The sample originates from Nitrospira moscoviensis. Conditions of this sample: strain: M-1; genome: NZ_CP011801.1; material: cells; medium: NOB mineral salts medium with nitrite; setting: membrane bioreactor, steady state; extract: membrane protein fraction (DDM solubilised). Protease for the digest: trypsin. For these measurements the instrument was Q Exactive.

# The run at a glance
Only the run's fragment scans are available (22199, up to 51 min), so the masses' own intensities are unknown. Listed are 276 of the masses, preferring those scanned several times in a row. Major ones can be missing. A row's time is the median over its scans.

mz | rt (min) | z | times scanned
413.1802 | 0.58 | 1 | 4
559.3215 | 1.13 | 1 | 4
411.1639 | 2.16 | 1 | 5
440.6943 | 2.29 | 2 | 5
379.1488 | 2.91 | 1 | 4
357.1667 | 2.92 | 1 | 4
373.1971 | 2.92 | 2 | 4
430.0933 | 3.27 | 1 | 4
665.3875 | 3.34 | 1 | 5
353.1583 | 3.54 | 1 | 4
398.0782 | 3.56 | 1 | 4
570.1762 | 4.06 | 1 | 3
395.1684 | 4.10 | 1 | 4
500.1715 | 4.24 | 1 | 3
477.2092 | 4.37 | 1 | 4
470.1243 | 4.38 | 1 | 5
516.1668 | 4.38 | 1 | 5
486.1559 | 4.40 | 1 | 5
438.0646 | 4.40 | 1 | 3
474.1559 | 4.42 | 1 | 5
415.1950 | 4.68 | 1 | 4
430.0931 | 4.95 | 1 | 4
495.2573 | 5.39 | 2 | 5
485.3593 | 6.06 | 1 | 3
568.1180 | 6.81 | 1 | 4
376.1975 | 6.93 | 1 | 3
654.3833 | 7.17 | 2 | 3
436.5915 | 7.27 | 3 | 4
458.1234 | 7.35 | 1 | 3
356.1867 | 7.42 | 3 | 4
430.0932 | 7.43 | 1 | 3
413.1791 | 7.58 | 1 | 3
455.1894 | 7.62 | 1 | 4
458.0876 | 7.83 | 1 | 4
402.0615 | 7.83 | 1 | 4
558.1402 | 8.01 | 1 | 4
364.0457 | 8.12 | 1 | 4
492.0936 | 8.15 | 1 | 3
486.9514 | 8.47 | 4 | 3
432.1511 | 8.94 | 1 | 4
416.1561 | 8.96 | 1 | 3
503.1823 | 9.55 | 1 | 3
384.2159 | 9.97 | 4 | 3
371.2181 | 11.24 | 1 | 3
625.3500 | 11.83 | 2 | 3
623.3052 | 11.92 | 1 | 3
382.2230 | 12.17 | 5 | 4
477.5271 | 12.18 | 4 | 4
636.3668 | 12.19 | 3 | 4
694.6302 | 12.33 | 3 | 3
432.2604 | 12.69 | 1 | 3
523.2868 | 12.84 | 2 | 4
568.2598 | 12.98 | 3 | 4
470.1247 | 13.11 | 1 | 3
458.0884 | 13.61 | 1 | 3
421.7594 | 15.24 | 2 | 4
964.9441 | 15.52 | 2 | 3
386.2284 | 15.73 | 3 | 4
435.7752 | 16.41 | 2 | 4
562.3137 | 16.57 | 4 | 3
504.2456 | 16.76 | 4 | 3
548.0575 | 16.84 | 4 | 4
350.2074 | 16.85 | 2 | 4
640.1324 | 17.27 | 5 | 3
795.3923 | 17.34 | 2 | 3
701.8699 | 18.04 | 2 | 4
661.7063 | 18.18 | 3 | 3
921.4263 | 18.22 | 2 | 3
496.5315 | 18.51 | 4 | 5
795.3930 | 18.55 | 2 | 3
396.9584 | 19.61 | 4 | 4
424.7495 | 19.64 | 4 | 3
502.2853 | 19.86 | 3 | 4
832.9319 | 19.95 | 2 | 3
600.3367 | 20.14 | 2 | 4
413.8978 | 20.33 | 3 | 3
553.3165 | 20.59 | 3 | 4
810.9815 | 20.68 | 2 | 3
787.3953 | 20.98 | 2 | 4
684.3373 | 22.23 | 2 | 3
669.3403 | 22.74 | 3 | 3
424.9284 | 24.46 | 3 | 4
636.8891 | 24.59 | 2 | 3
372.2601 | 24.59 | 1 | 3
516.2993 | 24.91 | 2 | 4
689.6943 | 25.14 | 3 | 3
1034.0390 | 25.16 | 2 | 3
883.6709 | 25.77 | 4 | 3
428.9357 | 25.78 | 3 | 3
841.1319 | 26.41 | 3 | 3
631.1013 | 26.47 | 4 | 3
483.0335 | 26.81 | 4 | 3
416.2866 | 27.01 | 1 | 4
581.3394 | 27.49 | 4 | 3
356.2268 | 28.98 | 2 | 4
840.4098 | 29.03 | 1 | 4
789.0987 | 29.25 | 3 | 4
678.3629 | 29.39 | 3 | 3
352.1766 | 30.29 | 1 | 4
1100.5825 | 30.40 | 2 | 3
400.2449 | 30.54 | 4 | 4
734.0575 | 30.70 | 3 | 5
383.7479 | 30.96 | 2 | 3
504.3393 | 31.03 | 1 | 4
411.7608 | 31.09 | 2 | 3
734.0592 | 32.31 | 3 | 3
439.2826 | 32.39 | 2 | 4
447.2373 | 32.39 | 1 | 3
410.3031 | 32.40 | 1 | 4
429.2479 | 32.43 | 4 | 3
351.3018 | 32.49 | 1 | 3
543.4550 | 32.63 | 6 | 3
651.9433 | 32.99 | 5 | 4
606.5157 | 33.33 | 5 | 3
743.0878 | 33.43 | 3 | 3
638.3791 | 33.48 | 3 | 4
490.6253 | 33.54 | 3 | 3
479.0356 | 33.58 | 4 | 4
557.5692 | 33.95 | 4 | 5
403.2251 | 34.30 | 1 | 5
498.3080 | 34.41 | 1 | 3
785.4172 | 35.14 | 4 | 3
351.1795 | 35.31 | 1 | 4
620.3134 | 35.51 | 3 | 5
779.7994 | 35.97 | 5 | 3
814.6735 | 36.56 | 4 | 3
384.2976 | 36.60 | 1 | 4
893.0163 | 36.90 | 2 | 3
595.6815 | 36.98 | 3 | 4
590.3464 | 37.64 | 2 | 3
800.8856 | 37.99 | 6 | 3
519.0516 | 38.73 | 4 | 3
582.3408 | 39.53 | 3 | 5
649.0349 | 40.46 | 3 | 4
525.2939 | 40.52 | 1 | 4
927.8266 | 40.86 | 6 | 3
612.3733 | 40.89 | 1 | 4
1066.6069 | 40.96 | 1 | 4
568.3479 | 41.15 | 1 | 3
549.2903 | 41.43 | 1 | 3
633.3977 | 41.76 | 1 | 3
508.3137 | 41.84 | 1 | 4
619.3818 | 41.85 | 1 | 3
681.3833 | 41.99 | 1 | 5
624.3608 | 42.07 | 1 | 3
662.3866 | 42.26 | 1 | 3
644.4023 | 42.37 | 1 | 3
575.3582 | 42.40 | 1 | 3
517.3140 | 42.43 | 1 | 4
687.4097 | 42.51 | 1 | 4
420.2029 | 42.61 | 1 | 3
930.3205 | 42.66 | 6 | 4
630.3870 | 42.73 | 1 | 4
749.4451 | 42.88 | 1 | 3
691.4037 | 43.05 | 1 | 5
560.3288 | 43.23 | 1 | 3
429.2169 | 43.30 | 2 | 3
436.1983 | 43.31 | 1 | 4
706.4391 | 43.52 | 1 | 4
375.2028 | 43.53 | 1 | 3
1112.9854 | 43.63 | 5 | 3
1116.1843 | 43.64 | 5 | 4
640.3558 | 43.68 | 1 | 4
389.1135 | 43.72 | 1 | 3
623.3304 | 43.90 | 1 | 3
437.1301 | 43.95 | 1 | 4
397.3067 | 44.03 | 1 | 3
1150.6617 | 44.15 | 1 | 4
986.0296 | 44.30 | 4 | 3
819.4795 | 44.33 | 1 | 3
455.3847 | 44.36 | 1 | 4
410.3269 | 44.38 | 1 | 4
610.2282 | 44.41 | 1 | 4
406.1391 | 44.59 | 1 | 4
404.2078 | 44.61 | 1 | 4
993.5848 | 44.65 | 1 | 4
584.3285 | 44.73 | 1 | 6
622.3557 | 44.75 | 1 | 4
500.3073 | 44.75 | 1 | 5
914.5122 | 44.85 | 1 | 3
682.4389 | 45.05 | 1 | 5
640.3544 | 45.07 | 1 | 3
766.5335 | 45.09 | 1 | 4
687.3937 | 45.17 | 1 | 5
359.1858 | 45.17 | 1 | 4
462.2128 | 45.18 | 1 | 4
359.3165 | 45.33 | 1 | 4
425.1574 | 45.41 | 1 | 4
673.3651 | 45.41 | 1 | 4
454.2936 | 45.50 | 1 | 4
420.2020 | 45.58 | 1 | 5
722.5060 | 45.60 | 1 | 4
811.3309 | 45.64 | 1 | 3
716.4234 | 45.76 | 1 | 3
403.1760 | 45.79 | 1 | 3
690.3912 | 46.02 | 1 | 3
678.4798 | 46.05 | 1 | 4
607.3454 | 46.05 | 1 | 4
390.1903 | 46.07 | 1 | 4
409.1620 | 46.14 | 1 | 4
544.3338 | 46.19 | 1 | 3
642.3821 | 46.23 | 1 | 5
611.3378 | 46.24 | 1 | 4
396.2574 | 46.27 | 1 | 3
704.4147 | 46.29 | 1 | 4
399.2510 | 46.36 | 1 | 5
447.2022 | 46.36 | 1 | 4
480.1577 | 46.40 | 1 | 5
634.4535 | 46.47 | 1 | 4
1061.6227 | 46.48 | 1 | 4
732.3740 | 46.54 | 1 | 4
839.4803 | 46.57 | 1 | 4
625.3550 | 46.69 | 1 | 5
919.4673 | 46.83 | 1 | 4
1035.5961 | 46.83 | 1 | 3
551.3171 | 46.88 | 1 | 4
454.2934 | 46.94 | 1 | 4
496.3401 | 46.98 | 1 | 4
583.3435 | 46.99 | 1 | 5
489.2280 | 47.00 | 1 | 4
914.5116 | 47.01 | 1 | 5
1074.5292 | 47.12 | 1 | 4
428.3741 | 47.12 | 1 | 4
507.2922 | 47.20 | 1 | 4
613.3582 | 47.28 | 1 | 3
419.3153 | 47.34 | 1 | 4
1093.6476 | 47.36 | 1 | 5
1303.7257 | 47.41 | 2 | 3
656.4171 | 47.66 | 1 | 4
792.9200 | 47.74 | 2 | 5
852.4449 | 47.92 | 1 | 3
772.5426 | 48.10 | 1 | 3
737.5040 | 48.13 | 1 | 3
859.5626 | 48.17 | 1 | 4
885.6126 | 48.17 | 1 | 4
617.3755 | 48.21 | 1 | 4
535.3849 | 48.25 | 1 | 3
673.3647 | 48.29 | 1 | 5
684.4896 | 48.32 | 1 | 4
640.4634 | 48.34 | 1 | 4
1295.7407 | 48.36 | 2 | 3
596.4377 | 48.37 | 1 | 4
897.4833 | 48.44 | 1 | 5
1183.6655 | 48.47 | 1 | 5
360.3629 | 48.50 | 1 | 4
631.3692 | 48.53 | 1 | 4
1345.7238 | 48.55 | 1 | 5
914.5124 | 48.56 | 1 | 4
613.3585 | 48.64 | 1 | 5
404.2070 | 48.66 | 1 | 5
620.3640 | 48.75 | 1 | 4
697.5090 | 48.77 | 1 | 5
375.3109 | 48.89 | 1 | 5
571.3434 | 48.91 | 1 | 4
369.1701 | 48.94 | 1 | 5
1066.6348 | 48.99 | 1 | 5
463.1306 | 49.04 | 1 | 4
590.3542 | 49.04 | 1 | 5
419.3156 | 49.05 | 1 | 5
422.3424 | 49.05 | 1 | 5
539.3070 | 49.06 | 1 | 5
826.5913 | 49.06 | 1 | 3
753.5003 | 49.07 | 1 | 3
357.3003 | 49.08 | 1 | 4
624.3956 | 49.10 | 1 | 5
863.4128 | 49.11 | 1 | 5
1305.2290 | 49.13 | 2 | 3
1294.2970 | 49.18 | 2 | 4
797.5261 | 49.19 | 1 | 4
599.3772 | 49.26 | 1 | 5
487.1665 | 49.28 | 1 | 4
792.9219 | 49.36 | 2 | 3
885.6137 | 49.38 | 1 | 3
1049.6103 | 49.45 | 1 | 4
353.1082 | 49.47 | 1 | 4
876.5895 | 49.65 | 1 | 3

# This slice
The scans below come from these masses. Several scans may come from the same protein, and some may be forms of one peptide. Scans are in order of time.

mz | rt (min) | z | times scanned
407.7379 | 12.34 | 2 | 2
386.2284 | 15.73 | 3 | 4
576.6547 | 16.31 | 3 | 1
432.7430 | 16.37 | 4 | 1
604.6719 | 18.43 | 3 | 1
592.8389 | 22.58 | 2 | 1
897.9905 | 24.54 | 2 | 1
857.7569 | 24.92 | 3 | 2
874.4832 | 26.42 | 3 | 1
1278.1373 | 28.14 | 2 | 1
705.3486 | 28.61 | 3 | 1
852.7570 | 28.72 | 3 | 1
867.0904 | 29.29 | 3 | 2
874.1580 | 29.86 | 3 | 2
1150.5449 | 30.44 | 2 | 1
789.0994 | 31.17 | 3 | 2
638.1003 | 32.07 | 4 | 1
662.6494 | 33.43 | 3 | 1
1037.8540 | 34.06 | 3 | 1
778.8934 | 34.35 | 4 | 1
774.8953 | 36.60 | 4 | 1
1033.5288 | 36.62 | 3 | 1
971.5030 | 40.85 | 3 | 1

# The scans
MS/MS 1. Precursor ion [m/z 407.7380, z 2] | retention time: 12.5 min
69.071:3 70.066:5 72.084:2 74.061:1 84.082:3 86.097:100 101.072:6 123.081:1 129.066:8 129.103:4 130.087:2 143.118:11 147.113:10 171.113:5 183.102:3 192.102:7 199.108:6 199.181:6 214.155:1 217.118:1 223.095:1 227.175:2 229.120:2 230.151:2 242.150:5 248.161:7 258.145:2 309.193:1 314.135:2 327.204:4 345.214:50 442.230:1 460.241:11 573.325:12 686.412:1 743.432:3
Peak assignments:
imm L/I 86.097
y(3) 345.214
y(5) 573.325
int(GI-CO) 143.118
y(4) 460.241
y(1) 147.113
b(2) 129.066
y(2) 248.161
int(PT) 199.108
a(2) 101.072
int(II-CO) 199.181
int(GI) 171.113
b(3) 242.150
imm P 70.066
y(1)-H2O 129.103
y(3)-H2O 327.204
imm K-NH3 84.082
y(7) 743.432
y(1)-NH3 130.087
y(2)-H2O 230.151
int(ID) 229.120
int(II) 227.175
int(DPT) 314.135
y(4)-H2O 442.230
a(3) 214.155
y(6) 686.412
imm T 74.061
Top candidate: AGIIDPTK, high

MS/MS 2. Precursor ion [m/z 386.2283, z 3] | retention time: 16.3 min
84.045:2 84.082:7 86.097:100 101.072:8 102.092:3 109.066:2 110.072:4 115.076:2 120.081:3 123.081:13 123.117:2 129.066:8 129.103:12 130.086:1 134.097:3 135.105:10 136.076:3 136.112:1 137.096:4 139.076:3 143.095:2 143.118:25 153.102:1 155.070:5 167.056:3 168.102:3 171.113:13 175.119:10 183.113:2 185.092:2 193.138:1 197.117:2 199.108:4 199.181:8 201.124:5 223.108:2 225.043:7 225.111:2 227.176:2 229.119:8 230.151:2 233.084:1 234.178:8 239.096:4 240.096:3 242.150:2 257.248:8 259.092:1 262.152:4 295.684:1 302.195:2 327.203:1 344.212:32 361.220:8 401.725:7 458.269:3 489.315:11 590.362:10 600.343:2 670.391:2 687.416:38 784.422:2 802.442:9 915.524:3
Against scan 1, this peptide measures about 342.20 Da heavier. The peaks in common include that scan's b(2) and b(3). Shifted by that mass: that scan's y(1) to 489.315 (y(4) here), y(2) to 590.362 (y(5) here), y(3) to 687.416 (y(6) here), y(4) to 802.442 (y(7) here), y(5) to 915.524 (y(8) here).
Peak assignments:
imm L/I 86.097
y(6) 687.416
y(6)²⁺ 344.212
int(GI-CO) 143.118
int(GI) 171.113
y(4) 489.315
y(5) 590.362
y(1) 175.119
y(7) 802.442
y(3) 361.220
b(2) 129.066
int(II-CO) 199.181
int(ID) 229.119
a(2) 101.072
y(7)²⁺ 401.725
imm K-NH3 84.082
int(ID-CO) 201.124
y(2) 262.152
int(PT) 199.108
y(8)²⁺ 458.269
y(8) 915.524
int(II) 227.176
int(TK) 230.151
y(6)-NH3 670.391
b(3) 242.150
int(PTK) 327.203
y(5)²⁺ 295.684
Top candidate: AGIIDPTKVSR, high

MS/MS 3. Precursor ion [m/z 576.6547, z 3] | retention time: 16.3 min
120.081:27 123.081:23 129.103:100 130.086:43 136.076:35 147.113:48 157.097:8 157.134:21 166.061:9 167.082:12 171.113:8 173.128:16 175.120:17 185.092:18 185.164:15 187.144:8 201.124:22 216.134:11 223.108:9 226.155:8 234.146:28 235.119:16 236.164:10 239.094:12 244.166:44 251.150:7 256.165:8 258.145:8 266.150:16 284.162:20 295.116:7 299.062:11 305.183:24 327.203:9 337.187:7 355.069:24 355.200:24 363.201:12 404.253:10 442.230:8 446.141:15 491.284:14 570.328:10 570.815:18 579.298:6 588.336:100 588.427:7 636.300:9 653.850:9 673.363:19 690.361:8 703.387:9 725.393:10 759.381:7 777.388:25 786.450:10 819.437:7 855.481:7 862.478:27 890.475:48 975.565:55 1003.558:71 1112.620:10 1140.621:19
Peak assignments:
y(6) 588.336
y(1)-H2O 129.103
b(9) 1003.558
a(9) 975.565
y(1) 147.113
b(8) 890.475
y(1)-NH3 130.086
imm Y 136.076
y(2) 234.146
a(8) 862.478
b(7) 777.388
y(3) 305.183
int(PSVA) 355.200
int(SL) 201.124
a(2) 157.134
int(PSV) 284.162
b(10) 1140.621
b(10)²⁺ 570.815
int(PS) 185.092
int(HP) 235.119
int(PSV-H2O) 266.150
int(SL-CO) 173.128
y(5) 491.284
y(7)²⁺ 363.201
int(PS-H2O) 167.082
y(2)-H2O 216.134
y(6)-H2O 570.328
a(10) 1112.620
y(4) 404.253
y(7) 725.393
b(12)-H2O²⁺ 653.850
b(13)-H2O²⁺ 703.387
int(SVA) 258.145
int(PSVAS) 442.230
int(PS-CO) 157.097
b(6) 690.361
int(VA) 171.113
b(7)-H2O 759.381
int(IH) 251.150
Top candidate: AIYRGESLIHPSVASK, high

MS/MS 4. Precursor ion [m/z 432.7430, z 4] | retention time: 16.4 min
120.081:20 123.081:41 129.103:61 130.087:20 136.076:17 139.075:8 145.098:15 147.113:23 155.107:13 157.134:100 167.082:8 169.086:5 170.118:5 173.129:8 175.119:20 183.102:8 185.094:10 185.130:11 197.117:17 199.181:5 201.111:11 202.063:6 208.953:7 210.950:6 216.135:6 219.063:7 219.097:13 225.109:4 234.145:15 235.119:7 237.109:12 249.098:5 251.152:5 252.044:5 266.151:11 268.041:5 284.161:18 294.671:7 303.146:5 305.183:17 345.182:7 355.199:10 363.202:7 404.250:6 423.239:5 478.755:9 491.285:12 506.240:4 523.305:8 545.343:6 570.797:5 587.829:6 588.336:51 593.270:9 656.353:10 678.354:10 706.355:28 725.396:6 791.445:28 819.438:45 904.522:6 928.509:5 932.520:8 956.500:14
The same neutral mass as scan 3, in a different charge state and at about the same time. Recurring here: that scan's y(1), y(2), y(3), y(4), y(5), y(6), y(7) and y(7)²⁺.
Peak assignments:
a(2) 157.134
y(1)-H2O 129.103
y(6) 588.336
y(1) 147.113
y(1)-NH3 130.087
int(PSV) 284.161
y(3) 305.183
imm Y 136.076
y(2) 234.145
y(5) 491.285
int(PSV-H2O) 266.151
b(2) 185.130
int(PSVA) 355.199
y(7)²⁺ 363.202
y(6)²⁺ 294.671
y(7) 725.396
y(2)-H2O 216.135
y(4) 404.250
int(YRGE) 506.240
Top candidate: AIYRGESLIHPSVASK, high

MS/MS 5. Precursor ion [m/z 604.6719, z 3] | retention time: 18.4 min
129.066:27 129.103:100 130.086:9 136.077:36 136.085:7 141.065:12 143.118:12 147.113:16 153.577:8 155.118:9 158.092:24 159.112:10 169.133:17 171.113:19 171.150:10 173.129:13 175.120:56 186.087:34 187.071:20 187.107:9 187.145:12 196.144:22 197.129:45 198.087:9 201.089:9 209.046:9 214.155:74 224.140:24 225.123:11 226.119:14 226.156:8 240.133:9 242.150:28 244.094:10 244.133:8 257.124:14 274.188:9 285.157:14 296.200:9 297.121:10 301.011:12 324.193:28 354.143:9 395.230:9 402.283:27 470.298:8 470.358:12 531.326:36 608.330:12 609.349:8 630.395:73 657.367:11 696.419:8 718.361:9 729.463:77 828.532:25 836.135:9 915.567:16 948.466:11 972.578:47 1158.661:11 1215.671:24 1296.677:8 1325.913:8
Peak assignments:
y(6) 729.463
a(2) 214.155
y(5) 630.395
y(1) 175.120
y(9) 972.578
y(4) 531.326
int(AN) 186.087
b(2) 242.150
b(3)-NH3 324.193
int(AG) 129.066
y(3) 402.283
y(7) 828.532
y(1)-NH3 158.092
b(2)-H2O 224.140
y(12) 1215.671
int(GE) 187.071
int(VA) 171.113
y(8) 915.567
int(ANA) 257.124
int(VAN) 285.157
int(VA-CO) 143.118
y(11) 1158.661
b(2)-NH3 225.123
int(GGE) 244.094
int(SV-CO) 159.112
y(2) 274.188
int(SV) 187.107
b(4)-NH3 395.230
Top candidate: QIVANAGGEGSVVVEKVR, high

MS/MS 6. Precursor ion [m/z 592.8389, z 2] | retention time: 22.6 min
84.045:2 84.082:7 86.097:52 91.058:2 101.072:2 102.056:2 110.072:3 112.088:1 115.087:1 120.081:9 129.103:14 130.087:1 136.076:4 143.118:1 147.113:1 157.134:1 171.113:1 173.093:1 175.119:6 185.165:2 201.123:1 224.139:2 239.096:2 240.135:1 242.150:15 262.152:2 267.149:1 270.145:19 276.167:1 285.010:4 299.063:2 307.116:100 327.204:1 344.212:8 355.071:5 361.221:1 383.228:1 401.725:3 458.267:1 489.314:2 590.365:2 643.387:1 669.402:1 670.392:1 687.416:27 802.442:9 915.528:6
Against scan 2, this peptide measures about 28.00 Da heavier. Shared peaks include scan 2's y(4), y(5), y(6), y(6)²⁺, y(7), y(7)²⁺, y(8) and y(8)²⁺. Shifted by that mass: that scan's b(3) to 270.145.
Peak assignments:
imm L/I 86.097
y(6) 687.416
b(3) 270.145
a(3) 242.150
y(7) 802.442
y(6)²⁺ 344.212
imm K-NH3 84.082
y(8) 915.528
y(1) 175.119
y(7)²⁺ 401.725
y(2) 262.152
y(5) 590.365
y(4) 489.314
int(GI-CO) 143.118
y(3) 361.221
b(4) 383.228
y(6)-NH3 670.392
int(PTK) 327.204
int(GI) 171.113
imm R-NH3 112.088
y(8)²⁺ 458.267
y(6)-H2O 669.402
Top candidate: (fo)-AGIIDPTKVSR, medium

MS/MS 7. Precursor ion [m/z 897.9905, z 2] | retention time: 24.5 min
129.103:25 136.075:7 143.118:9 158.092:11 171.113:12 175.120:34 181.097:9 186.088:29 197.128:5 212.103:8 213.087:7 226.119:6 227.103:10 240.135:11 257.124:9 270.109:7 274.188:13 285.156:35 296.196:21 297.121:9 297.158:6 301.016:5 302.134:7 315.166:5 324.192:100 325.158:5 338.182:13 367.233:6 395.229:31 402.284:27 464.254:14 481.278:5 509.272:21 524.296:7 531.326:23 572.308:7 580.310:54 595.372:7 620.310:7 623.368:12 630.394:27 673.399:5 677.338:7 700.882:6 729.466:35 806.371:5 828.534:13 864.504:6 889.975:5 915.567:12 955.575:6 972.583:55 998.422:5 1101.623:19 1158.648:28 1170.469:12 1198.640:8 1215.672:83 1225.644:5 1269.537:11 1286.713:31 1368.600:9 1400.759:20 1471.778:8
Compared with scan 5, the neutral mass is about 17.03 Da lighter. Shared peaks include scan 5's y(4), y(5), y(6), y(7), y(8), y(9), y(11) and y(12).
Peak assignments:
b(3) 324.192
y(12) 1215.672
y(9) 972.583
b(6) 580.310
int(VAN) 285.156
y(6) 729.466
y(1) 175.120
b(4) 395.229
y(13) 1286.713
int(AN) 186.088
y(11) 1158.648
y(5) 630.394
y(3) 402.284
y(4) 531.326
b(5) 509.272
a(3) 296.196
y(14) 1400.759
y(10) 1101.623
y(7) 828.534
y(2) 274.188
y(8) 915.567
int(VA) 171.113
y(1)-NH3 158.092
int(ANA) 257.124
int(VA-CO) 143.118
y(12)-NH3 1198.640
y(15) 1471.778
b(7)-NH3 620.310
y(14)²⁺ 700.882
a(4) 367.233
a(5) 481.278
a(2) 197.128
b(9)-NH3 806.371
Top candidate: (pyro)-QIVANAGGEGSVVVEKVR, high

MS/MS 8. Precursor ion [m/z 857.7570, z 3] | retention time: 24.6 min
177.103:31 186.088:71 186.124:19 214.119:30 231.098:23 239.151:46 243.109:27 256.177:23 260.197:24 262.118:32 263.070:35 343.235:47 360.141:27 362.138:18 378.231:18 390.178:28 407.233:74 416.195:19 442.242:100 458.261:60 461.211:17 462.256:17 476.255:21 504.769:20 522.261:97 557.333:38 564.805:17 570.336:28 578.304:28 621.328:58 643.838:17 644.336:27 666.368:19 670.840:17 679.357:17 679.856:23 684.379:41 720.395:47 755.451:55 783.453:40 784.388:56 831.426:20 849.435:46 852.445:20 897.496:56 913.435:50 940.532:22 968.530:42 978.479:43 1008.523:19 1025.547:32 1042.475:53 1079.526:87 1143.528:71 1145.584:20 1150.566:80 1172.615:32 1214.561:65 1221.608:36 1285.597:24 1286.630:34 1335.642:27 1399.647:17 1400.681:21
Peak assignments:
b(4) 442.242
y(4) 522.261
y(9)-CH4SO 1079.526
y(10)-CH4SO 1150.566
y(3) 407.233
y(9) 1143.528
int(NA) 186.088
y(10) 1214.561
y(4)-CH4SO 458.261
y(5) 621.328
y(6) 784.388
b(8) 897.496
a(7) 755.451
y(8) 1042.475
y(7) 913.435
y(3)-CH4SO 343.235
y(6)-CH4SO 720.395
b(2)-NH3 239.151
y(7)-CH4SO 849.435
y(8)-CH4SO 978.479
b(9) 968.530
b(6) 684.379
b(7) 783.453
y(5)-CH4SO 557.333
y(11)-CH4SO 1221.608
int(DM(ox)) 263.070
int(FN) 262.118
b(11) 1172.615
b(10) 1025.547
int(NV) 214.119
b(5) 570.336
int(NAGF) 390.178
b(11)-NH3²⁺ 578.304
int(NAG) 243.109
y(12)-CH4SO 1335.642
int(TEE) 360.141
y(2) 260.197
y(11) 1285.597
int(TE) 231.098
b(2) 256.177
b(13)²⁺ 13C 679.856
a(9) 940.532
b(9)-NH3²⁺ 476.255
b(10)-NH3²⁺ 504.769
b(6)-H2O 666.368
int(NV-CO) 186.124
b(10)-NH3 1008.523
int(VDM(ox)) 362.138
b(13)-NH3²⁺ 670.840
b(13)²⁺ 679.357
y(12) 1399.647
b(12)²⁺ 643.838
Top candidate: VRADKNVNAGFNAATEEYVDM(ox)IK, high

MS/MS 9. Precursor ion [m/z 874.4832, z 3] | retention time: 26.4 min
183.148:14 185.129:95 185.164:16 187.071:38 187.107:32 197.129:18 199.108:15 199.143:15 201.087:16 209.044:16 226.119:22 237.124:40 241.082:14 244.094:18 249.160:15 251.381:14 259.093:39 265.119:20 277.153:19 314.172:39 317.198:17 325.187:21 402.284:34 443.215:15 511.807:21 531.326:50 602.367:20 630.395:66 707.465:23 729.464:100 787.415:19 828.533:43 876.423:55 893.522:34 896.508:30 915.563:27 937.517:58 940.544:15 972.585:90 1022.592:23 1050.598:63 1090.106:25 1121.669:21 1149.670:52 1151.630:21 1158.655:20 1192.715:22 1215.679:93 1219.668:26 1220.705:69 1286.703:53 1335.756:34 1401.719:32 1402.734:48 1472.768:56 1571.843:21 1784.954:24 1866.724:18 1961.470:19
Relative to scan 5, the neutral mass is about 809.43 Da heavier. The peaks in common include scan 5's y(4), y(5), y(6), y(7), y(8), y(9), y(11) and y(12).
Peak assignments:
y(6) 729.464
b(2) 185.129
y(12) 1215.679
y(9) 972.585
b(11) 1220.705
y(5) 630.395
b(9) 1050.598
b(8) 937.517
y(15) 1472.768
y(13) 1286.703
b(10) 1149.670
y(4) 531.326
y(7) 828.533
b(3) 314.172
int(EE) 259.093
int(AN(deam)) 187.071
y(3) 402.284
int(SV) 187.107
y(8) 915.563
a(11) 1192.715
y(16) 1571.843
a(10) 1121.669
y(11) 1158.655
int(N(deam)AG) 244.094
b(4) 443.215
int(VV) 199.143
int(EE-H2O) 241.082
Top candidate: ALEEPIRQIVAN(deam)AGGEGSVVVEKVR, fairly high

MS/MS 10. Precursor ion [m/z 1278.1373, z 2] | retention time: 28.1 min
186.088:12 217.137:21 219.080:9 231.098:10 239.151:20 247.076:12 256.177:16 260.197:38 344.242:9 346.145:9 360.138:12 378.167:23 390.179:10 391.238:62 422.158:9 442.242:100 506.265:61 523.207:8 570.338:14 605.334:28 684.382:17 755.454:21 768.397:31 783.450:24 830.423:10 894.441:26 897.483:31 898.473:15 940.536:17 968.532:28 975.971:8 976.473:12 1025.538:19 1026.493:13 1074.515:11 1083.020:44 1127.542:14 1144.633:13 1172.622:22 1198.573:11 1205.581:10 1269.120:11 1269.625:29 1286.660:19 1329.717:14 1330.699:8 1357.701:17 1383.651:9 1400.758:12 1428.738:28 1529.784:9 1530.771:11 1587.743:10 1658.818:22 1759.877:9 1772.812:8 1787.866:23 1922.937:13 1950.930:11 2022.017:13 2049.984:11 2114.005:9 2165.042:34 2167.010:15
Relative to scan 8, this peptide measures about 15.99 Da lighter. Shared peaks include scan 8's b(5), b(6), b(7), b(8), b(9), b(10), b(11) and y(2). Shifted by that mass: scan 8's y(3) to 391.238, y(4) to 506.265, y(5) to 605.334, y(6) to 768.397, y(8) to 1026.493.
Peak assignments:
b(4) 442.242
y(3) 391.238
y(4) 506.265
b(20)²⁺ 1083.020
y(2) 260.197
b(20) 2165.042
b(8) 897.483
y(6) 768.397
p-H2O²⁺ 13C 1269.625
b(9) 968.532
y(5) 605.334
b(14) 1428.738
b(17)²⁺ 894.441
b(7) 783.450
b(17) 1787.866
int(YVD) 378.167
b(16) 1658.818
b(11) 1172.622
a(7) 755.454
b(2)-NH3 239.151
b(12) 1286.660
b(10) 1025.538
a(9) 940.536
b(6) 684.382
b(13) 1357.701
b(2) 256.177
y(9) 1127.542
b(5) 570.338
y(8) 1026.493
a(18) 1922.937
a(19) 2022.017
int(TEE) 360.138
int(NA) 186.088
int(DM) 247.076
b(18)²⁺ 13C 976.473
b(19) 2049.984
b(20)-NH3²⁺ 1074.515
p-H2O²⁺ 1269.120
b(18) 1950.930
y(10) 1198.573
int(NAGF) 390.179
y(14) 1587.743
int(TE) 231.098
int(VDM) 346.145
y(12) 1383.651
a(17) 1759.877
int(DM-CO) 219.080
int(EEY) 422.158
b(15) 1529.784
y(19) 2114.005
y(16) 1772.812
int(TEEY) 523.207
b(18)²⁺ 975.971
Top candidate: VRADKNVNAGFNAATEEYVDMIK, high

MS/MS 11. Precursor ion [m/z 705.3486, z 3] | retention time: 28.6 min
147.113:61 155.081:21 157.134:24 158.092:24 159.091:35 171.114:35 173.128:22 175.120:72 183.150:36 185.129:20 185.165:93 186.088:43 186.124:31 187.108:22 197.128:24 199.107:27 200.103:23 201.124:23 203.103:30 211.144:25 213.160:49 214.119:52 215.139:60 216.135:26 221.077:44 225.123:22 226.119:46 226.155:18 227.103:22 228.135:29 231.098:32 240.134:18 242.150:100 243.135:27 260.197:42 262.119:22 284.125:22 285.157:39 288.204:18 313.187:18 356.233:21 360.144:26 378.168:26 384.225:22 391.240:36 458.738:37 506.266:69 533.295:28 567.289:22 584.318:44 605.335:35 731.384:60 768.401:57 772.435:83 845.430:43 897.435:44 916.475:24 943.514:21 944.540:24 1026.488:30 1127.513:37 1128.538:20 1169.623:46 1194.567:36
Compared with scan 10, this peptide measures about 441.24 Da lighter. Recurring here: scan 10's y(2), y(3), y(4), y(5), y(6) and y(8). Shifted by that mass: that scan's b(11) to 731.384 (b(7) here), b(12) to 845.430 (b(8) here), b(13) to 916.475 (b(9) here).
Peak assignments:
y(4) 506.266
y(1) 147.113
b(7) 731.384
y(6) 768.401
b(2)-NH3 226.119
y(7) 897.435
b(6) 584.318
b(8) 845.430
y(2) 260.197
int(VNA) 285.157
b(9)²⁺ 458.738
y(3) 391.240
y(5) 605.335
y(8) 1026.488
int(TEE) 360.144
int(YVD) 378.168
b(9) 916.475
b(6)-NH3 567.289
Top candidate: KNVNAGFNAATEEYVDMIK, high

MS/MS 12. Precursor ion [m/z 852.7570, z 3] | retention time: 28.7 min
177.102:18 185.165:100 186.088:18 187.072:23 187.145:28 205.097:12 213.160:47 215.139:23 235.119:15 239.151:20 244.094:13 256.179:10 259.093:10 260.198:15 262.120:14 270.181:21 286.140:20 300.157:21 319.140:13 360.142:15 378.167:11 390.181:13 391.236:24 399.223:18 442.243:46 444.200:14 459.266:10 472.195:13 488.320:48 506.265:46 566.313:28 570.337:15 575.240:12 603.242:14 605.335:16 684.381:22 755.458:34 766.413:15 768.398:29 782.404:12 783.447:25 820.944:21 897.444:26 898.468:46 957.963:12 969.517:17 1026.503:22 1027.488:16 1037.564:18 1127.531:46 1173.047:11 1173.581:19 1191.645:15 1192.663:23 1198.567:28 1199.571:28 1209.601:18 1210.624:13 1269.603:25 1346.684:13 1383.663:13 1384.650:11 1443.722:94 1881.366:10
Against scan 10, the neutral mass is about 0.99 Da heavier. Recurring here: scan 10's y(2), y(3), y(4), y(5), y(6), y(9), y(10) and y(12). Moved by the same mass: that scan's b(8) to 898.468, b(9) to 969.517.
Peak assignments:
y(4) 506.265
b(4) 442.243
b(8) 898.468
y(9) 1127.531
a(7) 755.458
y(6) 768.398
y(10) 13C 1199.571
y(10) 1198.567
y(7) 897.444
b(7) 783.447
y(11) 1269.603
y(3) 391.236
b(6) 684.381
int(VN(deam)A) 286.140
b(2)-NH3 239.151
b(9) 969.517
y(5) 605.335
b(7)-NH3 766.413
y(2) 260.198
b(5) 570.337
int(TEE) 360.142
int(GFN) 319.140
y(12) 1383.663
int(AGFN) 390.181
int(N(deam)AG) 244.094
int(YVD) 378.167
b(2) 256.179
Top candidate: VRADKNVN(deam)AGFNAATEEYVDMIK, fairly high

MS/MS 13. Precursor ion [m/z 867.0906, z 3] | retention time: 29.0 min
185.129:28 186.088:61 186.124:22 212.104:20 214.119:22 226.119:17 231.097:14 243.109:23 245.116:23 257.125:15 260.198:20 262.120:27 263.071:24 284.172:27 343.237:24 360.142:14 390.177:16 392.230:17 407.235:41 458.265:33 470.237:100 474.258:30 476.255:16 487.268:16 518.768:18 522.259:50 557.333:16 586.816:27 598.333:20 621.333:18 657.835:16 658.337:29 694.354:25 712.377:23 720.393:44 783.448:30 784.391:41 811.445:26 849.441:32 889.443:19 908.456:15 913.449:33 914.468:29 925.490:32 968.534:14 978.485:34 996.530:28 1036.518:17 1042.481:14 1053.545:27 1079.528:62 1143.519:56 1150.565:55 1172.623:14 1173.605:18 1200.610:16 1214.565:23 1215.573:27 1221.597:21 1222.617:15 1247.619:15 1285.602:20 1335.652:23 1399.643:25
Relative to scan 8, the neutral mass is about 28.00 Da heavier. The peaks in common include that scan's y(4), y(5), y(6), y(8), y(9), y(10), y(11) and y(12). Moved by the same mass: scan 8's b(2) to 284.172, b(4) to 470.237, b(5) to 598.333, b(6) to 712.377, b(7) to 811.445.
Peak assignments:
b(4) 470.237
y(9)-CH4SO 1079.528
int(NA) 186.088
y(9) 1143.519
y(10)-CH4SO 1150.565
y(4) 522.259
y(6)-CH4SO 720.393
y(6) 784.391
y(3) 407.235
y(8)-CH4SO 978.485
y(4)-CH4SO 458.265
y(7)-CH4SO 849.441
b(8) 925.490
a(7) 783.448
b(9) 996.530
int(FN) 262.120
y(10) 13C 1215.573
b(2) 284.172
b(10) 1053.545
b(7) 811.445
y(12) 1399.643
y(3)-CH4SO 343.237
int(DM(ox)) 263.071
y(10) 1214.565
int(NAG) 243.109
y(12)-CH4SO 1335.652
b(6) 712.377
int(NV-CO) 186.124
int(NV) 214.119
y(11)-CH4SO 1221.597
b(5) 598.333
y(11) 1285.602
y(2) 260.198
b(10)-NH3²⁺ 518.768
y(5) 621.333
b(10)-NH3 1036.518
b(11) 1200.610
y(5)-CH4SO 557.333
int(NAGF) 390.177
b(12)²⁺ 657.835
int(NAA) 257.125
b(8)-NH3 908.456
a(11) 1172.623
a(9) 968.534
y(8) 1042.481
int(TEE) 360.142
int(TE) 231.097
Top candidate: (fo)-VRADKNVNAGFNAATEEYVDM(ox)IK, fairly high

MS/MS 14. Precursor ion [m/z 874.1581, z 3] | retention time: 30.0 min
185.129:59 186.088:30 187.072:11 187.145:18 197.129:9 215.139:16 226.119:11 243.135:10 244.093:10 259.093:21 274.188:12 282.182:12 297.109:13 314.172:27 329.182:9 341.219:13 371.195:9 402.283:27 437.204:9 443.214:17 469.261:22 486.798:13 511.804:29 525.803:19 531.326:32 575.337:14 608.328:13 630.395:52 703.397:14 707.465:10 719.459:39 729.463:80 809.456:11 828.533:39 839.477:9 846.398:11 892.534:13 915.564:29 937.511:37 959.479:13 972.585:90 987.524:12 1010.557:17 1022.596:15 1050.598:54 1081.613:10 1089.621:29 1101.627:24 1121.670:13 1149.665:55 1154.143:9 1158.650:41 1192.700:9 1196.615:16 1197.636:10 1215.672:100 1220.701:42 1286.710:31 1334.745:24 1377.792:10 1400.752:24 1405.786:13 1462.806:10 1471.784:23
Against scan 9, this peptide measures about 0.98 Da lighter. Shared peaks include scan 9's y(5), y(6), y(7), y(8), y(9), y(11), y(12) and y(13). Moved by the same mass: scan 9's y(15) to 1471.784.
Peak assignments:
y(12) 1215.672
y(9) 972.585
y(6) 729.463
b(2) 185.129
b(10) 1149.665
b(9) 1050.598
y(5) 630.395
b(11) 1220.701
y(11) 1158.650
y(7) 828.533
b(8) 937.511
y(4) 531.326
y(13) 1286.710
int(AN) 186.088
y(21)²⁺ 1089.621
y(8) 915.564
y(3) 402.283
b(3) 314.172
b(12) 1334.745
y(10) 1101.627
y(14) 1400.752
y(15) 1471.784
b(8)²⁺ 469.261
int(EE) 259.093
b(9)²⁺ 525.803
b(4) 443.214
int(LE-CO) 215.139
a(9) 1022.596
b(10)²⁺ 575.337
b(13)²⁺ 703.397
int(QIV) 341.219
y(9)²⁺ 486.798
b(13) 1405.786
a(10) 1121.670
b(20)-NH3²⁺ 987.524
y(2) 274.188
int(GE) 187.072
b(7) 809.456
int(GGE) 244.093
a(13) 1377.792
b(14) 1462.806
int(LE) 243.135
a(11) 1192.700
y(22)²⁺ 1154.143
Top candidate: ALEEPIRQIVANAGGEGSVVVEKVR, high

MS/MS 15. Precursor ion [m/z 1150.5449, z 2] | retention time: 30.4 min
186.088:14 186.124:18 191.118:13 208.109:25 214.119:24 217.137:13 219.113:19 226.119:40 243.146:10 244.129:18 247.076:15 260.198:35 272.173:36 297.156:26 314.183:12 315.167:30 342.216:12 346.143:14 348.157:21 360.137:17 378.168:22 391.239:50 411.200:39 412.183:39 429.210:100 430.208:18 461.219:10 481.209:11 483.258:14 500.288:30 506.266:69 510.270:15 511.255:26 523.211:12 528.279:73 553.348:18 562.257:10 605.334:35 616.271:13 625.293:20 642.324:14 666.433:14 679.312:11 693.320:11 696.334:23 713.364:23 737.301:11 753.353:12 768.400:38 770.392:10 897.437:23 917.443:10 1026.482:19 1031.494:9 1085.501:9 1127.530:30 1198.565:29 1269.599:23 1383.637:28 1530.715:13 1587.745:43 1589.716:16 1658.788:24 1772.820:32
Relative to scan 11, this peptide measures about 186.05 Da heavier. Shared peaks include that scan's y(2), y(3), y(4), y(5), y(6), y(7) and y(8). Shifted by that mass: that scan's b(7) to 917.443 (b(9) here), b(8) to 1031.494 (b(10) here).
Peak assignments:
b(4) 429.210
b(5) 528.279
y(4) 506.266
y(3) 391.239
y(14) 1587.745
b(4)-NH3 412.183
b(4)-H2O 411.200
y(6) 768.400
y(2) 260.198
y(5) 605.334
y(16) 1772.820
y(9) 1127.530
b(3) 315.167
y(10) 1198.565
y(12) 1383.637
b(3)-H2O 297.156
b(5)-NH3 511.255
int(NV) 214.119
y(15) 1658.788
y(11) 1269.599
b(7)-NH3 696.334
y(7) 897.437
b(7) 713.364
int(YVD) 378.168
b(6)-NH3 625.293
y(8) 1026.482
int(NV-CO) 186.124
int(DK) 244.129
int(DM) 247.076
b(5)-H2O 510.270
int(VDM) 346.143
int(NA) 186.088
b(6) 642.324
y(13) 1530.715
int(KNV) 342.216
b(8)-NH3 753.353
b(14)-H2O²⁺ 693.320
b(9) 917.443
b(8) 770.392
int(KN) 243.146
b(11)-NH3 1085.501
b(10) 1031.494
Top candidate: ADKNVNAGFNAATEEYVDMIK, high

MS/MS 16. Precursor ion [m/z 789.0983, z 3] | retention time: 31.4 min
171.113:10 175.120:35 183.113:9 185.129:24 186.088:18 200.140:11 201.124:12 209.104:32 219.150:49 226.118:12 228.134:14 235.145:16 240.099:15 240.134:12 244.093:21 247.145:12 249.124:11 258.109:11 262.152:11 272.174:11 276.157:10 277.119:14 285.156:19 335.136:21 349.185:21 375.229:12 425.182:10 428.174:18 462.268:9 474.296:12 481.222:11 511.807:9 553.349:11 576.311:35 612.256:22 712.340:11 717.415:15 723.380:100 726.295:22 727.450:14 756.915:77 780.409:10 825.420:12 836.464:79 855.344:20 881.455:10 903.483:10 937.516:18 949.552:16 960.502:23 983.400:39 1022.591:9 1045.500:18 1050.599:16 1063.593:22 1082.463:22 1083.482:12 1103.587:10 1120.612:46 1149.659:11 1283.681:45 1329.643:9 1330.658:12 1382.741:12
Relative to scan 14, this peptide measures about 255.18 Da lighter. Shared peaks include scan 14's b(2), b(8), b(9) and b(10). Moved by the same mass: scan 14's y(6) to 474.296 (y(4) here), y(9) to 717.415 (y(7) here), y(11) to 903.483 (y(9) here), y(12) to 960.502 (y(10) here).
Peak assignments:
b(2) 185.129
y(10) 960.502
b(8) 937.516
b(9) 1050.599
y(7) 717.415
y(3) 375.229
y(4) 474.296
b(10) 1149.659
y(2) 276.157
y(9) 903.483
Top candidate: ALEEPIRQIVANAGGEGSVVVEK, fairly high
Further peaks fit a co-eluting peptide: AHSQGMNEQVYGNLLFNLSSR [z=3] - y(1) 175.120, b(2) 209.104, y(2) 262.152, y(3) 349.185, y(4) 462.268, y(5) 576.311, b(6) 612.256, y(6) 723.380, y(7) 836.464, b(8) 855.344, y(8) 949.552, b(9) 983.400, y(9) 1063.593, y(10) 1120.612, y(11) 1283.681, y(12) 1382.741

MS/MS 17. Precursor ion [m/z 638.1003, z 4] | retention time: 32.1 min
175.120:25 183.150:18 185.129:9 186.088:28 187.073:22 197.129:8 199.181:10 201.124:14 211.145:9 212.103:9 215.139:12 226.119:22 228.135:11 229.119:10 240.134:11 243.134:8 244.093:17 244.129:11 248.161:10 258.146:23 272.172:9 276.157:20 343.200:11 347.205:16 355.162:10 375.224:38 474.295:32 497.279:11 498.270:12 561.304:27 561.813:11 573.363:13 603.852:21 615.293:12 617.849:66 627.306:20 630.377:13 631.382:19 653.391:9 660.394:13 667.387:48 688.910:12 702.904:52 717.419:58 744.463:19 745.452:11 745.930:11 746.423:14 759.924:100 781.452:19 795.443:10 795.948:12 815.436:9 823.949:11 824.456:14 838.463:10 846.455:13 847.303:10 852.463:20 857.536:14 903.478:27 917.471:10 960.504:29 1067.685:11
Compared with scan 16, the neutral mass is about 184.10 Da heavier. Recurring here: scan 16's y(2), y(3), y(4), y(7), y(9) and y(10).
Peak assignments:
b(13)²⁺ 759.924
b(10)²⁺ 617.849
y(7) 717.419
b(12)²⁺ 702.904
b(11)²⁺ 667.387
y(3) 375.224
y(4) 474.295
y(10) 960.504
int(AN) 186.088
b(9)²⁺ 561.304
y(9) 903.478
y(2)-H2O 258.146
int(GSV-H2O) 226.119
int(GE) 187.073
b(5) 627.306
b(16)²⁺ 852.463
y(2) 276.157
int(PI-CO) 183.150
int(GGE) 244.093
int(VE-CO) 201.124
b(15)²⁺ 13C 824.456
y(5) 573.363
y(6) 660.394
y(8) 846.455
int(LE-CO) 215.139
b(14)²⁺ 13C 795.948
b(4) 498.270
b(8)²⁺ 497.279
int(GSV) 244.129
b(15)²⁺ 823.949
int(GSVV) 343.200
b(14)²⁺ 795.443
int(VE) 229.119
int(PI) 211.145
int(AL) 185.129
b(15)-NH3²⁺ 815.436
int(LE) 243.134
Top candidate: (fo)-RALEEPIRQIVANAGGEGSVVVEK, medium

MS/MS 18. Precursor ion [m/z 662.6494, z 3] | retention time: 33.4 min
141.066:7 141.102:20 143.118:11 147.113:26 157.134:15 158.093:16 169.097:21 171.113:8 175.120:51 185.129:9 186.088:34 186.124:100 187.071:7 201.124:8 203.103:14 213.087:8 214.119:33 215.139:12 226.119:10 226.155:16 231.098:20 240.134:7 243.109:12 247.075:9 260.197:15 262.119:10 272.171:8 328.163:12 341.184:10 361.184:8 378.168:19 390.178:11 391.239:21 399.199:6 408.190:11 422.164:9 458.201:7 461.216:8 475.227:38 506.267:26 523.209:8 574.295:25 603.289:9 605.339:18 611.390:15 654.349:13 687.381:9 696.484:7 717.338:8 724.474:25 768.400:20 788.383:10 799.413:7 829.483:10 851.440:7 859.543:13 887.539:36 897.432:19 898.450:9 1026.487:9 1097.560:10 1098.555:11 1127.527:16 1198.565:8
Compared with scan 11, this peptide measures about 128.10 Da lighter. Recurring here: scan 11's y(1), y(2), y(3), y(4), y(5), y(6), y(7) and y(8). Moved by the same mass: that scan's b(7) to 603.289 (b(6) here), b(8) to 717.338 (b(7) here), b(9) to 788.383 (b(8) here).
Peak assignments:
a(2) 186.124
b(2) 214.119
y(1) 147.113
y(4) 506.267
y(3) 391.239
y(6) 768.400
y(7) 897.432
int(YVD) 378.168
y(5) 605.339
y(9) 1127.527
y(2) 260.197
int(NAG) 243.109
b(3) 328.163
int(NAGF) 390.178
b(8) 788.383
y(8) 1026.487
b(6) 603.289
b(7) 717.338
int(TEEY) 523.209
y(10) 1198.565
b(4) 399.199
Top candidate: NVNAGFNAATEEYVDMIK, high

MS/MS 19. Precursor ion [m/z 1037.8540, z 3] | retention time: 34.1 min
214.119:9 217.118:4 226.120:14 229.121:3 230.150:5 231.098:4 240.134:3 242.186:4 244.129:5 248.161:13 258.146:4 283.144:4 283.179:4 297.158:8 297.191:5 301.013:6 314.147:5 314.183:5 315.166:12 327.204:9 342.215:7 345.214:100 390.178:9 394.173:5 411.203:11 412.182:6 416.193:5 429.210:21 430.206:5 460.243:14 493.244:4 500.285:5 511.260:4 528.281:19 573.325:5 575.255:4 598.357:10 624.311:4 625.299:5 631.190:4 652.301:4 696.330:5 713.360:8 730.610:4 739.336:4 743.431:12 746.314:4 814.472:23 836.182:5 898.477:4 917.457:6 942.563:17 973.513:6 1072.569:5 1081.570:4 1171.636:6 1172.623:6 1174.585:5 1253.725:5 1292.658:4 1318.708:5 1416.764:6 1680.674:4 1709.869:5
Against scan 15, this peptide measures about 811.46 Da heavier. The peaks in common include scan 15's b(3), b(4), b(5), b(7) and b(9).
Peak assignments:
y(3) 345.214
y(8) 814.472
b(4) 429.210
b(5) 528.281
y(9) 942.563
y(4) 460.243
y(2) 248.161
y(7) 743.431
b(3) 315.166
b(4)-H2O 411.203
int(NV) 214.119
y(3)-H2O 327.204
int(NAGF) 390.178
b(3)-H2O 297.158
b(7) 713.360
int(KNV) 342.215
y(13) 1416.764
b(4)-NH3 412.182
b(9) 917.457
y(5) 573.325
int(DK) 244.129
b(7)-NH3 696.330
b(6)-NH3 625.299
a(5) 500.285
y(2)-H2O 230.150
int(IK) 242.186
b(5)-NH3 511.260
b(6)-H2O 624.311
int(TE) 231.098
int(ID) 229.121
Top candidate: ADKNVNAGFNAATEEYVDM(ox)IKAGIIDPTK, fairly high

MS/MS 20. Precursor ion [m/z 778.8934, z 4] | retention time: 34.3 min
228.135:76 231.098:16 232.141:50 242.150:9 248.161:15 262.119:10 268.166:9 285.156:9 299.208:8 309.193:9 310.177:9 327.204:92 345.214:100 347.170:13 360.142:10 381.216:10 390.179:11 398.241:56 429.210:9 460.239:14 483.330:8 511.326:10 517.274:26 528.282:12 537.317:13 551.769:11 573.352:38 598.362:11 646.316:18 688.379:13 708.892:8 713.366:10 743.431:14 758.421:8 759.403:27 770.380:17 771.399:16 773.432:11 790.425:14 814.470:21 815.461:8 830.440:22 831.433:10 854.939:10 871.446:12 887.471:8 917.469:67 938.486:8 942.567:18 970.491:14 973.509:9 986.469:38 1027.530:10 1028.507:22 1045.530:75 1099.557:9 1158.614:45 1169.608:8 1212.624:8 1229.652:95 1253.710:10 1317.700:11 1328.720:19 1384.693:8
Peak assignments:
y(3) 345.214
y(3)-H2O 327.204
y(8) 814.470
y(9) 942.567
b(8) 770.380
y(2) 248.161
y(4) 460.239
y(7) 743.431
y(14)²⁺ 790.425
b(5) 528.282
int(NAGF) 390.179
b(11)²⁺ 551.769
y(12) 1317.700
int(TEE) 360.142
y(12)-CH4SO 1253.710
b(7) 713.366
int(AGI) 242.150
b(4) 429.210
int(VNA) 285.156
y(14)-CH4SO²⁺ 758.421
y(13)²⁺ 708.892
Top candidate: ADKNVNAGFNAATEEYVDM(ox)IKAGIIDPTK selected as M+1, high

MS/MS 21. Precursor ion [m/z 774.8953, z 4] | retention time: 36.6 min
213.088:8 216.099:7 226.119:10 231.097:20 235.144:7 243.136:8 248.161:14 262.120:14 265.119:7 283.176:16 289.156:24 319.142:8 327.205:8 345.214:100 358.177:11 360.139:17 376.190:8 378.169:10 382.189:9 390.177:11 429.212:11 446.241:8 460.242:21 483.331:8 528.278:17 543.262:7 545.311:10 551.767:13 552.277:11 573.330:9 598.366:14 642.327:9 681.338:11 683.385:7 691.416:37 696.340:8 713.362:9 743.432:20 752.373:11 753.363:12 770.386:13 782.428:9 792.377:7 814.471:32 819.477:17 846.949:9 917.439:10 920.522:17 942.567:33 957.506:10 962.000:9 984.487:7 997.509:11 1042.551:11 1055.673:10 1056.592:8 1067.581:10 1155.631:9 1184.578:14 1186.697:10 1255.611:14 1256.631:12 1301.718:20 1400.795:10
Peak assignments:
y(3) 345.214
y(9) 942.567
y(8) 814.471
y(4) 460.242
y(7) 743.432
int(TE) 231.097
y(12) 1301.718
b(5) 528.278
int(TEE) 360.139
y(2) 248.161
int(FN) 262.120
b(8) 770.386
b(11)²⁺ 551.767
b(8)-NH3 753.363
b(8)-H2O 752.373
b(4) 429.212
y(18)²⁺ 997.509
int(NAGF) 390.177
int(DKN) 358.177
y(11) 1186.697
y(13) 1400.795
int(YVD) 378.169
b(9) 917.439
y(5) 573.330
y(17)²⁺ 962.000
b(6) 642.327
b(7) 713.362
y(14)²⁺ 782.428
y(15)²⁺ 846.949
b(7)-NH3 696.340
int(GFN) 319.142
int(DP) 213.088
y(3)-H2O 327.205
b(11)-NH3²⁺ 543.262
Top candidate: ADKNVNAGFNAATEEYVDMIKAGIIDPTK selected as M+1, high

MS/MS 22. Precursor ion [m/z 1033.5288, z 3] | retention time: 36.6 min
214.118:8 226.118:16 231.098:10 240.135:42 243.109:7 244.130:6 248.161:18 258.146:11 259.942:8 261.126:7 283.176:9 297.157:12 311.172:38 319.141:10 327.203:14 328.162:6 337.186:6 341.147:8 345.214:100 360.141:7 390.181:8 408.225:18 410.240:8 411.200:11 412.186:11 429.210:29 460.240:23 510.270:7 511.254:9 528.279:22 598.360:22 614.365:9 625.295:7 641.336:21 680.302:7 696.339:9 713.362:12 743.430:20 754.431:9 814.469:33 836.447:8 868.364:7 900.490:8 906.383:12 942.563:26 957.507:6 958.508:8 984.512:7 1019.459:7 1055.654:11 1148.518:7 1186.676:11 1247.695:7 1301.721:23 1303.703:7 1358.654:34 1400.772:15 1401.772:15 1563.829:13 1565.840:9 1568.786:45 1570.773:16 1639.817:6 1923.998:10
Peak assignments:
y(3) 345.214
y(8) 814.469
b(4) 429.210
y(9) 942.563
y(12) 1301.721
y(4) 460.240
b(5) 528.279
y(7) 743.430
y(2) 248.161
y(13) 13C 1401.772
y(13) 1400.772
y(3)-H2O 327.203
b(3)-H2O 297.157
b(7) 713.362
y(11) 1186.676
b(4)-H2O 411.200
b(4)-NH3 412.186
y(10) 1055.654
int(TE) 231.098
int(GFN) 319.141
b(7)-NH3 696.339
b(5)-NH3 511.254
int(NV) 214.118
int(NAGF) 390.181
int(TEE) 360.141
b(5)-H2O 510.270
int(NAG) 243.109
b(6)-NH3 625.295
int(DK) 244.130
int(NVN) 328.162
Top candidate: ADKNVNAGFNAATEEYVDMIKAGIIDPTK selected as M+3, fairly high

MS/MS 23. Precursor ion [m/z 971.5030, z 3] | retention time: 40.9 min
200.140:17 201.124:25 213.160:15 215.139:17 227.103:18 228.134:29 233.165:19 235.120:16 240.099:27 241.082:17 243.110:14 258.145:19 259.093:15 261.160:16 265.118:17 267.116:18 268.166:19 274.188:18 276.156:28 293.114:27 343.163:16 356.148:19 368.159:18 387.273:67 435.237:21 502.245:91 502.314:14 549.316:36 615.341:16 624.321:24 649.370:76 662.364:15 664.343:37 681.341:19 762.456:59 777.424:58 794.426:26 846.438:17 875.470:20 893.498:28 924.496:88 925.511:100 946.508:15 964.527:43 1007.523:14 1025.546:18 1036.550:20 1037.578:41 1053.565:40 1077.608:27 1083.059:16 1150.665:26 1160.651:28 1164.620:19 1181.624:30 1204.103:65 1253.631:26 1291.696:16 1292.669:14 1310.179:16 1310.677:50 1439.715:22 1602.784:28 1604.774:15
Peak assignments:
y(7) 925.511
y(5) 649.370
y(3) 387.273
y(6) 762.456
y(10) 1310.677
b(9) 964.527
y(8) 1053.565
y(9) 1181.624
b(11)-H2O 1160.651
b(8) 893.498
y(12) 1602.784
int(YE) 293.114
b(10) 1077.608
b(7) 794.426
b(5) 624.321
y(11) 1439.715
b(8)-H2O 875.470
y(8)-NH3 1036.550
int(IF-CO) 233.165
b(6) 681.341
y(9)-NH3 1164.620
y(2) 274.188
int(LT) 215.139
int(EE-H2O) 241.082
int(YE-CO) 265.118
b(12)-H2O 1291.696
int(IF) 261.160
int(PH) 235.120
b(9)-H2O 946.508
int(EE) 259.093
int(IV) 213.160
y(10)-H2O 1292.669
Top candidate: EFPHIGIVALTMYEEQQYIFDLVR selected as M+1, high

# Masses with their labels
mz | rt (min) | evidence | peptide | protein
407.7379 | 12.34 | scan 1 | AGIIDPTK | groEL
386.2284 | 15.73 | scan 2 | AGIIDPTKVSR | groEL
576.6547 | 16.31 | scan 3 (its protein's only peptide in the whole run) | AIYRGESLIHPSVASK | liaR (rests on one peptide)
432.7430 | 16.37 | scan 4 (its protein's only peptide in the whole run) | AIYRGESLIHPSVASK | liaR (rests on one peptide)
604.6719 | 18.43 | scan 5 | QIVANAGGEGSVVVEKVR | groEL
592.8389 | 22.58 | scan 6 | (fo)-AGIIDPTKVSR (uncertain) | groEL, if the peptide is right
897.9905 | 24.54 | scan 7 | (pyro)-QIVANAGGEGSVVVEKVR | groEL
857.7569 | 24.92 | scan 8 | VRADKNVNAGFNAATEEYVDM(ox)IK | groEL
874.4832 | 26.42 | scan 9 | ALEEPIRQIVAN(deam)AGGEGSVVVEKVR | groEL
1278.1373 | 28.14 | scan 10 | VRADKNVNAGFNAATEEYVDMIK | groEL
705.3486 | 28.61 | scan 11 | KNVNAGFNAATEEYVDMIK | groEL
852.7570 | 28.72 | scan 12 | VRADKNVN(deam)AGFNAATEEYVDMIK | groEL
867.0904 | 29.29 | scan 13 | (fo)-VRADKNVNAGFNAATEEYVDM(ox)IK | groEL
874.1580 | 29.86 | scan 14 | ALEEPIRQIVANAGGEGSVVVEKVR | groEL
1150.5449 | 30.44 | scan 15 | ADKNVNAGFNAATEEYVDMIK | groEL
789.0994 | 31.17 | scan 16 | ALEEPIRQIVANAGGEGSVVVEK | groEL
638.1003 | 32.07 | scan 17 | (fo)-RALEEPIRQIVANAGGEGSVVVEK (uncertain) | groEL, if the peptide is right
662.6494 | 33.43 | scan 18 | NVNAGFNAATEEYVDMIK | groEL
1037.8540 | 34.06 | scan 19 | ADKNVNAGFNAATEEYVDM(ox)IKAGIIDPTK | groEL
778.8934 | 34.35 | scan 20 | ADKNVNAGFNAATEEYVDM(ox)IKAGIIDPTK selected as M+1 | groEL
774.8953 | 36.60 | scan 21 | ADKNVNAGFNAATEEYVDMIKAGIIDPTK selected as M+1 | groEL
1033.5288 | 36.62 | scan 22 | ADKNVNAGFNAATEEYVDMIKAGIIDPTK selected as M+3 | groEL
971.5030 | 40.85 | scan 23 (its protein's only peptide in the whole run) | EFPHIGIVALTMYEEQQYIFDLVR selected as M+1 | liaR (rests on one peptide)

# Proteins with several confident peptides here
- Scans 1, 2, 5, 7, 8, 9, 10, 11, 12, 13, 14, 15, 16, 18, 19, 20, 21 and 22: 10 peptides of Chaperonin GroEL (groEL, A0A0K2G9S5). These scans cover residues 444-500 of its 545 residues. Scans 6 and 17 may belong here too.
- Scans 3, 4 and 23: 2 peptides of Transcriptional regulatory protein LiaR (liaR, A0A0K2G7I0). These scans cover residues 74-97 and 119-134 of its 223 residues.